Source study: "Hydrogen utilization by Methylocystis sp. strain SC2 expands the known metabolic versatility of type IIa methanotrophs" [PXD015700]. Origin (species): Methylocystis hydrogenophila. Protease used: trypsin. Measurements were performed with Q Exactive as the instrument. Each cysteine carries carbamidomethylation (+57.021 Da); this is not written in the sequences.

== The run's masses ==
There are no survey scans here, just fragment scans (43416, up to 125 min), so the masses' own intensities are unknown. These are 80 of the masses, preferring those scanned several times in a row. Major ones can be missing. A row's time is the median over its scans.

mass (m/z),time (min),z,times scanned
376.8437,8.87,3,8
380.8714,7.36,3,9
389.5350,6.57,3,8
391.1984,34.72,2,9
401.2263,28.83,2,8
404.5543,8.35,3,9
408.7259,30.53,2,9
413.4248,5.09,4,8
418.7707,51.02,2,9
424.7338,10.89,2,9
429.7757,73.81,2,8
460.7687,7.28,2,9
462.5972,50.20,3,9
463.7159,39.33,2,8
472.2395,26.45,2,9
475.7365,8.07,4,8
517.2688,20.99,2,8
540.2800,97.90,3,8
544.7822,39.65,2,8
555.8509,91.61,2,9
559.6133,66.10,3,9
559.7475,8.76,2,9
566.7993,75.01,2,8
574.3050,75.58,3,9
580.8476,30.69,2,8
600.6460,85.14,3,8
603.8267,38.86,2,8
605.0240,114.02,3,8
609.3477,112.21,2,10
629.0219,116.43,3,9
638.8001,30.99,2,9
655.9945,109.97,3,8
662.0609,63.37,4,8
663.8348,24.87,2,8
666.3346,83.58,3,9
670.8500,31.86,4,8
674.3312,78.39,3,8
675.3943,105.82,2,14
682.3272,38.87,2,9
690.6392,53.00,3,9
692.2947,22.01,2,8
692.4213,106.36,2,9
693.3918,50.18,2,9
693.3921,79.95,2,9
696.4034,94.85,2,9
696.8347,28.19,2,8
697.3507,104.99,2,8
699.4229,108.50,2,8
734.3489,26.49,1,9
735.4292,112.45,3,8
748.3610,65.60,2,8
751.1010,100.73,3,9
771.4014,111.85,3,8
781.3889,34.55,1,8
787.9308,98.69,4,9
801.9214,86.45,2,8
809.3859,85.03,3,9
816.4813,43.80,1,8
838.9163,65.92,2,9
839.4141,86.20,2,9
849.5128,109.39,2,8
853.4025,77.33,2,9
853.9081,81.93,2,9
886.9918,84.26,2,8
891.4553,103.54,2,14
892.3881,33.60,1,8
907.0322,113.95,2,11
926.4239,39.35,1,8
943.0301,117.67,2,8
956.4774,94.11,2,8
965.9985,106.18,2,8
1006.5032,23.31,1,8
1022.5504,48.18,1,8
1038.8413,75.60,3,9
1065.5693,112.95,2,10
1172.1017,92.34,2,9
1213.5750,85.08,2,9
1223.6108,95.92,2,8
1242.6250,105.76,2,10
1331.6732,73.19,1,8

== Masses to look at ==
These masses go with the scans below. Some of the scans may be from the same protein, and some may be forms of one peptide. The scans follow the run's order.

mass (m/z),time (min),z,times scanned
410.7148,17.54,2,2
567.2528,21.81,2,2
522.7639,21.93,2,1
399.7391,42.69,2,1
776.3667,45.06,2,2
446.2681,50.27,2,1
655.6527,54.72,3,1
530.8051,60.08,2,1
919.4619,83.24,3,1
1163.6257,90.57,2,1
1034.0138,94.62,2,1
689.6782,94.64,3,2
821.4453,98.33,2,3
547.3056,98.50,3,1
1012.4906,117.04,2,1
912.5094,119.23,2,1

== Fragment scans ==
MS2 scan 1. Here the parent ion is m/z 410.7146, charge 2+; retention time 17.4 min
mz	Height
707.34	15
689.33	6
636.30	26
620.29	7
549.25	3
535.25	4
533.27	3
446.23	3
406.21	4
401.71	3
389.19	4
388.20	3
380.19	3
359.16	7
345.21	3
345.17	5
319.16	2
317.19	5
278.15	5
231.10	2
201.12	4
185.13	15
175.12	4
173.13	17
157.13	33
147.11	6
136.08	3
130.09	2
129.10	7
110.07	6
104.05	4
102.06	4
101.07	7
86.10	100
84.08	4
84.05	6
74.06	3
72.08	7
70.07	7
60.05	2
Ion assignments: y1+ (147.11); y2+ (278.15); y3+ (406.21); y4+ (535.25); y5+ (636.30); y6+ (707.34); b2+ (185.13); y1-H2O+ (129.10); y1-NH3+ (130.09); y3-H2O+ (388.20); y3-NH3+ (389.19); y6-H2O+ (689.33); y6-H2O++ (345.17); a2+ (157.13); precursor-H2O++ (401.71); internal TE (231.10); internal TEQ (359.16); imm. T (74.06); imm. E-H2O (84.05); imm. K-NH3 (84.08); imm. L/I (86.10); imm. Q (101.07); imm. E (102.06); imm. M (104.05)
Peptide call: LATEQMK
Probability correct: 99%
From: Uncharacterized protein (EHO51_14070, A0A3G8M6Z3, Methylocystis rosea)

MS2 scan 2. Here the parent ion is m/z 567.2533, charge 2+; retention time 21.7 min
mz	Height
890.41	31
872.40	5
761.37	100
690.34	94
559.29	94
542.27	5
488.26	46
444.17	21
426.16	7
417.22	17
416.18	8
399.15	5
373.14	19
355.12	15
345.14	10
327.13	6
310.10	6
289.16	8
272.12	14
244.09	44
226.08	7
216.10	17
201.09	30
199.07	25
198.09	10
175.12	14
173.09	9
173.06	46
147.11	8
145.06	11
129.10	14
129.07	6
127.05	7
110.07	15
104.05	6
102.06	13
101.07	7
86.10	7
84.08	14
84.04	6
Ion assignments: y1+ (175.12); y2+ (289.16); y3+ (417.22); y4+ (488.26); y5+ (559.29); y6+ (690.34); y7+ (761.37); y8+ (890.41); b2+ (173.06); b3+ (244.09); b4+ (373.14); b5+ (444.17); y5-NH3+ (542.27); y8-H2O+ (872.40); b3-H2O+ (226.08); b4-H2O+ (355.12); b5-H2O+ (426.16); a2+ (145.06); a3+ (216.10); a4+ (345.14); a5+ (416.18); internal GA (129.07); internal AE-CO (173.09); internal AE (201.09); internal AEA (272.12); imm. E-H2O (84.04); imm. Q (101.07); imm. E (102.06); imm. M (104.05)
Peptide call: DGAEAMAAQNR
Probability correct: 99%
From: Uncharacterized protein (EHO51_14070, A0A3G8M6Z3, Methylocystis rosea)

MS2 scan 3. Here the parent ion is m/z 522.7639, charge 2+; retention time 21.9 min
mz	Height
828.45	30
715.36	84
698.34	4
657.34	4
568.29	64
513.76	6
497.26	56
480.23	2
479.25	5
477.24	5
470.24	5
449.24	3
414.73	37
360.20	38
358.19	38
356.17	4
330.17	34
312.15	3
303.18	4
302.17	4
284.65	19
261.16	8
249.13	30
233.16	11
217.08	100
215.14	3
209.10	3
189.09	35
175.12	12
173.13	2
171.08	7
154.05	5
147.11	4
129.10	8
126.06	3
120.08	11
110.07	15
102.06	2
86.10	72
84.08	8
Ion assignments: y1+ (175.12); y3+ (303.18); y4+ (360.20); y5+ (497.26); y5++ (249.13); y6+ (568.29); y6++ (284.65); y7+ (715.36); y7++ (358.19); y8+ (828.45); y8++ (414.73); y9++ (479.25); b2+ (217.08); b3+ (330.17); b4+ (477.24); y5-NH3+ (480.23); y7-NH3+ (698.34); y9-H2O++ (470.24); b3-H2O+ (312.15); a2+ (189.09); a3+ (302.17); a4+ (449.24); precursor-H2O++ (513.76); internal AH (209.10); internal IF-CO (233.16); internal IF (261.16); internal FAH (356.17); imm. L/I (86.10); imm. E (102.06); imm. H (110.07); imm. F (120.08)
Peptide call: SEIFAHGGAR
Probability correct: 99%
From: Iron-sulfur cluster carrier protein (EHO51_06475, A0A3G8M5G9, Methylocystis rosea)

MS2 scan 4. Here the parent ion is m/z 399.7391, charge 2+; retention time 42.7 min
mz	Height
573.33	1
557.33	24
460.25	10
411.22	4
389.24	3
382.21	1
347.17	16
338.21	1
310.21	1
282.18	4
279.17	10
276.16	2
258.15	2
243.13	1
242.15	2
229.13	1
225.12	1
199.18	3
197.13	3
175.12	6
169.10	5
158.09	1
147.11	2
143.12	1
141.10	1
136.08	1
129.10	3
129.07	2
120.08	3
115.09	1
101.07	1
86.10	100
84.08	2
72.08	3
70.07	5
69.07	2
Ion assignments: y1+ (147.11); y2+ (276.16); y3+ (389.24); y5+ (557.33); y5++ (279.17); b2+ (129.07); b3+ (242.15); y1-H2O+ (129.10); y2-H2O+ (258.15); a2+ (101.07); internal PA-CO (141.10); internal PA (169.10); internal LE-H2O (225.12); internal LE (243.13); internal IPA (282.18); internal PALE (411.22); imm. P (70.07); imm. K-NH3 (84.08); imm. L/I (86.10)
Peptide call: AGIPALEK
Probability correct: 98%
From: Iron-sulfur cluster carrier protein (EHO51_06475, A0A3G8M5G9, Methylocystis rosea)

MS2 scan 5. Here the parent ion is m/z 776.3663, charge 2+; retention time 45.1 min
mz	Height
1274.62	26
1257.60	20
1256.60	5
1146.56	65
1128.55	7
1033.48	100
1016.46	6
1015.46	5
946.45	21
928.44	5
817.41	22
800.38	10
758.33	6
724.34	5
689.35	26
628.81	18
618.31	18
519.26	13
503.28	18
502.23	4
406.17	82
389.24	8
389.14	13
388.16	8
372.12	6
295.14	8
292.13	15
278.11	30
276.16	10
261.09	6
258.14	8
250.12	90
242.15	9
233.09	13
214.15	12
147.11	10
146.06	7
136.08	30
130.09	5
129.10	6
Ion assignments: y1+ (147.11); y2+ (276.16); y3+ (389.24); y4+ (503.28); y5+ (618.31); y6+ (689.35); y7+ (817.41); y8+ (946.45); y9+ (1033.48); y10+ (1146.56); y11+ (1274.62); b2+ (278.11); b3+ (406.17); b4+ (519.26); y1-H2O+ (129.10); y1-NH3+ (130.09); y2-H2O+ (258.14); y7-NH3+ (800.38); y8-H2O+ (928.44); y9-H2O+ (1015.46); y9-NH3+ (1016.46); y10-H2O+ (1128.55); y11-H2O+ (1256.60); y11-NH3+ (1257.60); y11-H2O++ (628.81); b2-NH3+ (261.09); b3-H2O+ (388.16); b3-NH3+ (389.14); b4-NH3+ (502.23); a2+ (250.12); internal QL-CO (214.15); internal QL (242.15); internal YQ (292.13); imm. Y (136.08)
Peptide call: NYQLSEQADNLEK
Probability correct: 99%
From: Uncharacterized protein (EHO51_14070, A0A3G8M6Z3, Methylocystis rosea)

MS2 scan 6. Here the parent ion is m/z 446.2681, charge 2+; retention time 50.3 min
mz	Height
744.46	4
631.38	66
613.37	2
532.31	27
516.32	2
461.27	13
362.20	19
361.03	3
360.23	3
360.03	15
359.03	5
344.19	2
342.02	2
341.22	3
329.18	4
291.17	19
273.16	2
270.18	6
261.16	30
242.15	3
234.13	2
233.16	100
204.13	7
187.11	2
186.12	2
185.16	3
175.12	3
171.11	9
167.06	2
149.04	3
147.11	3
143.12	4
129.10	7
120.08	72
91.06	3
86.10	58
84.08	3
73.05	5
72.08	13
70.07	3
Ion assignments: y1+ (147.11); y2+ (204.13); y3+ (291.17); y4+ (362.20); y5+ (461.27); y6+ (532.31); y7+ (631.38); y8+ (744.46); b2+ (261.16); b3+ (360.23); y1-H2O+ (129.10); y2-H2O+ (186.12); y2-NH3+ (187.11); y3-H2O+ (273.16); y4-H2O+ (344.19); y7-H2O+ (613.37); a2+ (233.16); internal VA-CO (143.12); internal VA (171.11); internal AVA (242.15); internal VAV (270.18); internal AVAS (329.18); internal VAVA (341.22); imm. V (72.08); imm. K-NH3 (84.08); imm. L/I (86.10); imm. F (120.08)
Peptide call: FIVAVASGK
Probability correct: 99%
From: Iron-sulfur cluster carrier protein (EHO51_06475, A0A3G8M5G9, Methylocystis rosea)

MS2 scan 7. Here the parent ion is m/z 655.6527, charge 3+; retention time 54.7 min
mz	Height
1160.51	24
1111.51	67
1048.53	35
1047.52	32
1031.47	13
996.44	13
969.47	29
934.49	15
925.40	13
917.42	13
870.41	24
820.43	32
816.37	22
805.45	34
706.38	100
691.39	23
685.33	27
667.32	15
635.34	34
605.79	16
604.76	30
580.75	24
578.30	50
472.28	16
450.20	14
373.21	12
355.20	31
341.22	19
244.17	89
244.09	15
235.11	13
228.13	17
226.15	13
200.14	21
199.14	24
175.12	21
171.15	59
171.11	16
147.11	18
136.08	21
Ion assignments: no assignments
Peptide call: no confident match

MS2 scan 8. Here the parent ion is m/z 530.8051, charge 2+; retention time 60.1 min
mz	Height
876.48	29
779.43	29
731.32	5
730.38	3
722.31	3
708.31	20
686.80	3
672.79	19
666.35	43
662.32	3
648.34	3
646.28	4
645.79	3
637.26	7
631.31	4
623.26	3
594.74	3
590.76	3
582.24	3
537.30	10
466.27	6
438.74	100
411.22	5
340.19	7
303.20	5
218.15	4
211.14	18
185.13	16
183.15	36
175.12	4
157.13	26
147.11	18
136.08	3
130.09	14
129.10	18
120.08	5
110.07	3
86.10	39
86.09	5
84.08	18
Ion assignments: y1+ (147.11); y3+ (303.20); y4+ (466.27); y5+ (537.30); y6+ (666.35); y7+ (779.43); y8+ (876.48); y8++ (438.74); b2+ (185.13); y1-NH3+ (130.09); y6-H2O+ (648.34); a2+ (157.13); internal PL-CO (183.15); internal PL (211.14); internal PLE (340.19); internal APLE (411.22); internal PLEAYG (631.31); imm. L/I (86.10); imm. Y (136.08)
Peptide call: LAPLEAYGVK
Probability correct: 99%
From: a variant or close relative of Iron-sulfur cluster carrier protein (EHO51_06475, A0A3G8M5G9, Methylocystis rosea)

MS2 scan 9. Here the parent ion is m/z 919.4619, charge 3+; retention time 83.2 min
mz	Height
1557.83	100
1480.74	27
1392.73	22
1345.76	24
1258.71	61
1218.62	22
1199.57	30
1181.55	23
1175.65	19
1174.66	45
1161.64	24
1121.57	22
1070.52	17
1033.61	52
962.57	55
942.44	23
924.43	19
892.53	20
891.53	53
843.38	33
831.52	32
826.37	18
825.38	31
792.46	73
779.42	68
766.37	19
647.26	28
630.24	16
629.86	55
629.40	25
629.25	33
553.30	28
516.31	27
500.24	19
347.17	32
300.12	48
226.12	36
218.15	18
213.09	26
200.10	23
Ion assignments: y2+ (218.15); y5+ (516.31); y6+ (629.40); y7+ (792.46); y8+ (891.53); y9+ (962.57); y10+ (1033.61); y11+ (1161.64); y12+ (1258.71); y12++ (629.86); y13+ (1345.76); y15+ (1557.83); y15++ (779.42); b7+ (647.26); b9+ (843.38); b10+ (942.44); b12+ (1070.52); b13+ (1199.57); b2-NH3+ (213.09); b3-NH3+ (300.12); b7-H2O+ (629.25); b7-NH3+ (630.24); b9-H2O+ (825.38); b9-NH3+ (826.37); b10-H2O+ (924.43); b13-H2O+ (1181.55); internal QA (200.10); internal PQ (226.12); internal PVVGAE (553.30)
Peptide call: QTSDAGSPVVGAEPDSPQAAVYLNLAAK
Probability correct: 99%
From: Iron-sulfur cluster carrier protein (EHO51_06475, A0A3G8M5G9, Methylocystis rosea)

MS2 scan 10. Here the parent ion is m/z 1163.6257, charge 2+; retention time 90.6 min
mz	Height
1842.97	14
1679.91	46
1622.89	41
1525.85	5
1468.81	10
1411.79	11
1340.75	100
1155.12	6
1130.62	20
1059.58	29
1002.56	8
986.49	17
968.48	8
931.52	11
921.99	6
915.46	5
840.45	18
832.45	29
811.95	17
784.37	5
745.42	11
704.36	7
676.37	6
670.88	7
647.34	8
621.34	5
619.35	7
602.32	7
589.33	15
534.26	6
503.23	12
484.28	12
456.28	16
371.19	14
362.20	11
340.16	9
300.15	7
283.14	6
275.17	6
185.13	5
Ion assignments: y3+ (275.17); y4+ (362.20); y6+ (589.33); y8+ (745.42); y9+ (832.45); y10+ (931.52); y11+ (1002.56); y12+ (1059.58); y13+ (1130.62); y15+ (1340.75); y15++ (670.88); y16+ (1411.79); y17+ (1468.81); y18+ (1525.85); y19+ (1622.89); y19++ (811.95); y20+ (1679.91); y20++ (840.45); y21+ (1842.97); y21++ (921.99); b2+ (185.13); b4+ (371.19); b5+ (484.28); b6+ (647.34); b7+ (704.36); b10+ (915.46); b11+ (986.49); b11-H2O+ (968.48); a5+ (456.28); a6+ (619.35); a7+ (676.37); precursor-NH3++ (1155.12); internal PGGA (283.14); internal LEG (300.15)
Peptide call: ALEGLYGPGGAPLAGAVSGVNLSGAK
Probability correct: 99%
From: Iron-sulfur cluster carrier protein (EHO51_06475, A0A3G8M5G9, Methylocystis rosea)

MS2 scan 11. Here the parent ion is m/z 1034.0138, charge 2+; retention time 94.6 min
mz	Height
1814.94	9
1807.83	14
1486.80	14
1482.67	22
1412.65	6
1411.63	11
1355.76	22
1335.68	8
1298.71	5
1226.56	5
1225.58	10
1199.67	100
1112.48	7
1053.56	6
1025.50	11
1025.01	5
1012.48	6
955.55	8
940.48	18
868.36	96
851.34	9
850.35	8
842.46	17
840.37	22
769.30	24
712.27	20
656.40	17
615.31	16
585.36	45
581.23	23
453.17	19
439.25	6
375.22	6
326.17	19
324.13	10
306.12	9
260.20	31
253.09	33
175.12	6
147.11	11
Ion assignments: y1+ (147.11); y2+ (260.20); y3+ (375.22); y5+ (585.36); y6+ (656.40); y8+ (842.46); y9+ (955.55); y11+ (1199.67); y13+ (1355.76); y14+ (1486.80); y17+ (1814.94); b2+ (253.09); b3+ (324.13); b4+ (453.17); b5+ (581.23); b6+ (712.27); b7+ (769.30); b8+ (868.36); b10+ (1112.48); b11+ (1225.58); b13+ (1411.63); b14+ (1482.67); b17+ (1807.83); b3-H2O+ (306.12); b8-H2O+ (850.35); b8-NH3+ (851.34); a8+ (840.37); precursor-H2O++ (1025.01); precursor-NH3++ (1025.50); internal PLD (326.17); internal PLDI (439.25); internal PFLGEA (615.31)
Peptide call: HDAEQMGVPFLGEAPLDIK
Probability correct: 99%
From: Iron-sulfur cluster carrier protein (EHO51_06475, A0A3G8M5G9, Methylocystis rosea)

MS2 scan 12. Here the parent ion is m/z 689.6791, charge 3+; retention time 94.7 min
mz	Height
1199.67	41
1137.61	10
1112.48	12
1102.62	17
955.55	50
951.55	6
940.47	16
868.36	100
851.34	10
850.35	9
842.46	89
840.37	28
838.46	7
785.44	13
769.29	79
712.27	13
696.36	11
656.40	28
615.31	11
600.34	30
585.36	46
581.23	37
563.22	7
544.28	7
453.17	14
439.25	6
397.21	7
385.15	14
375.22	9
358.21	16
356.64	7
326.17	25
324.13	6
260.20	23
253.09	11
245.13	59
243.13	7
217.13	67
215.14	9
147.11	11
The same neutral mass as scan 11, in a different charge state and at about the same time. The peaks in common include scan 11's y1+, y2+, y3+, y5+, y6+, y8+, y9+ and y11+.
Ion assignments: y1+ (147.11); y2+ (260.20); y3+ (375.22); y5+ (585.36); y6+ (656.40); y7+ (785.44); y8+ (842.46); y9+ (955.55); y10+ (1102.62); y11+ (1199.67); y11++ (600.34); b2+ (253.09); b3+ (324.13); b4+ (453.17); b5+ (581.23); b6+ (712.27); b6++ (356.64); b7+ (769.29); b7++ (385.15); b8+ (868.36); b10+ (1112.48); b5-H2O+ (563.22); b8-H2O+ (850.35); b8-NH3+ (851.34); a8+ (840.37); internal PF-CO (217.13); internal PF (245.13); internal PLD (326.17); internal PFL (358.21); internal APLD (397.21); internal PLDI (439.25); internal PFLGE (544.28); internal PFLGEA (615.31)
Peptide call: HDAEQMGVPFLGEAPLDIK
Probability correct: 99%
From: Iron-sulfur cluster carrier protein (EHO51_06475, A0A3G8M5G9, Methylocystis rosea)

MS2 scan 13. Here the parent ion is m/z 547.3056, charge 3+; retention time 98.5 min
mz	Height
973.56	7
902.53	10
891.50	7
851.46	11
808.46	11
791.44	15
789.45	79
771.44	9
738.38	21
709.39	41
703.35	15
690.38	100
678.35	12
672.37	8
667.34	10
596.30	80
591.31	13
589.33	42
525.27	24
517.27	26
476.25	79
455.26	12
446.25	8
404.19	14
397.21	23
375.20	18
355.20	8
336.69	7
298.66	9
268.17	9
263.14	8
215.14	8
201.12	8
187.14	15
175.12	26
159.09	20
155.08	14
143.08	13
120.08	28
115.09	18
Ion assignments: y1+ (175.12); y3+ (375.20); y4+ (476.25); y5+ (589.33); y6+ (690.38); y7+ (789.45); y8+ (902.53); y9+ (973.56); b2+ (143.08); b7+ (667.34); b8+ (738.38); b9+ (851.46); y6-H2O+ (672.37); y6-H2O++ (336.69); y7-H2O+ (771.44); a2+ (115.09); internal PG (155.08); internal TL-CO (187.14); internal VT (201.12); internal TL (215.14); internal PGI (268.17); internal PGIE (397.21); internal PGIEQ (525.27); internal PGIEQA (596.30)
Peptide call: AAPGIEQAIVTLTAER
Probability correct: 99%
From: Iron-sulfur cluster carrier protein (EHO51_06475, A0A3G8M5G9, Methylocystis rosea)

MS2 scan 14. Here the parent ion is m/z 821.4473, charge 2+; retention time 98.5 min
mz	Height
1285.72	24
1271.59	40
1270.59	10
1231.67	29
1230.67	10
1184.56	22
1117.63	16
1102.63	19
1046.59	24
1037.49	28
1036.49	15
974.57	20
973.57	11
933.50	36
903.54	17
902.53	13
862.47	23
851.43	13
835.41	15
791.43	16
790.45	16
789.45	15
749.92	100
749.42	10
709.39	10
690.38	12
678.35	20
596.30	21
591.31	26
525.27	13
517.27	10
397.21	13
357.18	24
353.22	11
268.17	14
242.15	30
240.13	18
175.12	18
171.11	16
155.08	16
Ion assignments: y1+ (175.12); y6+ (690.38); y7+ (789.45); y8+ (902.53); y9+ (973.57); b3+ (240.13); b10-H2O+ (933.50); internal PGI (268.17); internal PGIE (397.21); y7+ isotope (790.45); y8+ isotope (903.54); y9+ isotope (974.57)
Peptide call: AAPGIEQ(deam)AIVTLTAER picked at isotope +1
Probability correct: 90%
From: Iron-sulfur cluster carrier protein (EHO51_06475, A0A3G8M5G9, Methylocystis rosea)

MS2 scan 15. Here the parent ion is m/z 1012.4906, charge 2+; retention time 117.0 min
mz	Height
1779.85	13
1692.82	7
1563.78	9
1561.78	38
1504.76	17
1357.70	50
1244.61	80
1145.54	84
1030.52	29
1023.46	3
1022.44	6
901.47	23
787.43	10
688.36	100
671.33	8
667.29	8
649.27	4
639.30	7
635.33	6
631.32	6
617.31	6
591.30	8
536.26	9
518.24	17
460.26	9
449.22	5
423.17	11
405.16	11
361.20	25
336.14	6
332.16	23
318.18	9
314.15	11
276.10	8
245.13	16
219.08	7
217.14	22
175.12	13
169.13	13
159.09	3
Ion assignments: y1+ (175.12); y2+ (361.20); y3+ (460.26); y5+ (688.36); y6+ (787.43); y7+ (901.47); y8+ (1030.52); y9+ (1145.54); y10+ (1244.61); y11+ (1357.70); y12+ (1504.76); y13+ (1561.78); y14+ (1692.82); y15+ (1779.85); b2+ (245.13); b3+ (332.16); b6+ (667.29); y5-NH3+ (671.33); b3-H2O+ (314.15); a2+ (217.14); a6+ (639.30); internal MS (219.08); internal SMG (276.10); internal GFL (318.18); internal MGF (336.14); internal SMGF (423.17); internal MGFL (449.22); imm. W (159.09)
Peptide call: IMSMGFLVDENVPMVWR
Probability correct: 99%
From: Iron-sulfur cluster carrier protein (EHO51_06475, A0A3G8M5G9, Methylocystis rosea)

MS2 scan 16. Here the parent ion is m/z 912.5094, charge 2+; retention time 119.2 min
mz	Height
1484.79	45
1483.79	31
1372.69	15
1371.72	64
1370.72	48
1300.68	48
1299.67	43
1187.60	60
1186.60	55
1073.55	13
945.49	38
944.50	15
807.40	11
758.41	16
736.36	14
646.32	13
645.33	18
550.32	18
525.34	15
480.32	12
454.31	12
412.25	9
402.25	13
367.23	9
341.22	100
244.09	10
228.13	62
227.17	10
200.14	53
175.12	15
Ion assignments: y1+ (175.12); y3+ (402.25); y5+ (645.33); y6+ (758.41); y7+ (944.50); y9+ (1186.60); y10+ (1299.67); y11+ (1370.72); y12+ (1483.79); b2+ (228.13); b3+ (341.22); b4+ (454.31); b5+ (525.34); a2+ (200.14); internal LL (227.17); internal NE (244.09); internal LALN (412.25); y9+ isotope (1187.60); y10+ isotope (1300.68); y11+ isotope (1371.72); y12+ isotope (1484.79)
Peptide call: NLLLALNQWINELNR
Probability correct: 99%
From: Uncharacterized protein (EHO51_14070, A0A3G8M6Z3, Methylocystis rosea)

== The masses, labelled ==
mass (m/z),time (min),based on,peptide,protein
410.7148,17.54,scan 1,LATEQMK,Uncharacterized protein (A0A3G8M6Z3)
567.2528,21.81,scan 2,DGAEAMAAQNR,Uncharacterized protein (A0A3G8M6Z3)
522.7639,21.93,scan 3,SEIFAHGGAR,Iron-sulfur cluster carrier protein (A0A3G8M5G9)
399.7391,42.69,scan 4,AGIPALEK,Iron-sulfur cluster carrier protein (A0A3G8M5G9)
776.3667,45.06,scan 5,NYQLSEQADNLEK,Uncharacterized protein (A0A3G8M6Z3)
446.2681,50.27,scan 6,FIVAVASGK,Iron-sulfur cluster carrier protein (A0A3G8M5G9)
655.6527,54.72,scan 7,unlabelled,-
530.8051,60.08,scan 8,LAPLEAYGVK,a variant or close relative of Iron-sulfur cluster carrier protein (A0A3G8M5G9)
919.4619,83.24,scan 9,QTSDAGSPVVGAEPDSPQAAVYLNLAAK,Iron-sulfur cluster carrier protein (A0A3G8M5G9)
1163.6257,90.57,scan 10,ALEGLYGPGGAPLAGAVSGVNLSGAK,Iron-sulfur cluster carrier protein (A0A3G8M5G9)
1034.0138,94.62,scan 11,HDAEQMGVPFLGEAPLDIK,Iron-sulfur cluster carrier protein (A0A3G8M5G9)
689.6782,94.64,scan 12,HDAEQMGVPFLGEAPLDIK,Iron-sulfur cluster carrier protein (A0A3G8M5G9)
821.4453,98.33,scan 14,AAPGIEQ(deam)AIVTLTAER picked at isotope +1,Iron-sulfur cluster carrier protein (A0A3G8M5G9)
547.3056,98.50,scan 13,AAPGIEQAIVTLTAER,Iron-sulfur cluster carrier protein (A0A3G8M5G9)
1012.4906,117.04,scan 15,IMSMGFLVDENVPMVWR,Iron-sulfur cluster carrier protein (A0A3G8M5G9)
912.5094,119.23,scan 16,NLLLALNQWINELNR,Uncharacterized protein (A0A3G8M6Z3)

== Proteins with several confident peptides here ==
- Scans 1, 2, 5 and 16: 4 peptides of Uncharacterized protein (EHO51_14070, A0A3G8M6Z3, Methylocystis rosea). These scans cover residues 134-155 and 161-184 of its 198 residues.
- Scans 3, 4, 6, 8, 9, 10, 11, 12, 13, 14 and 15: 9 peptides of Iron-sulfur cluster carrier protein (EHO51_06475, A0A3G8M5G9, Methylocystis rosea) or of its close relatives.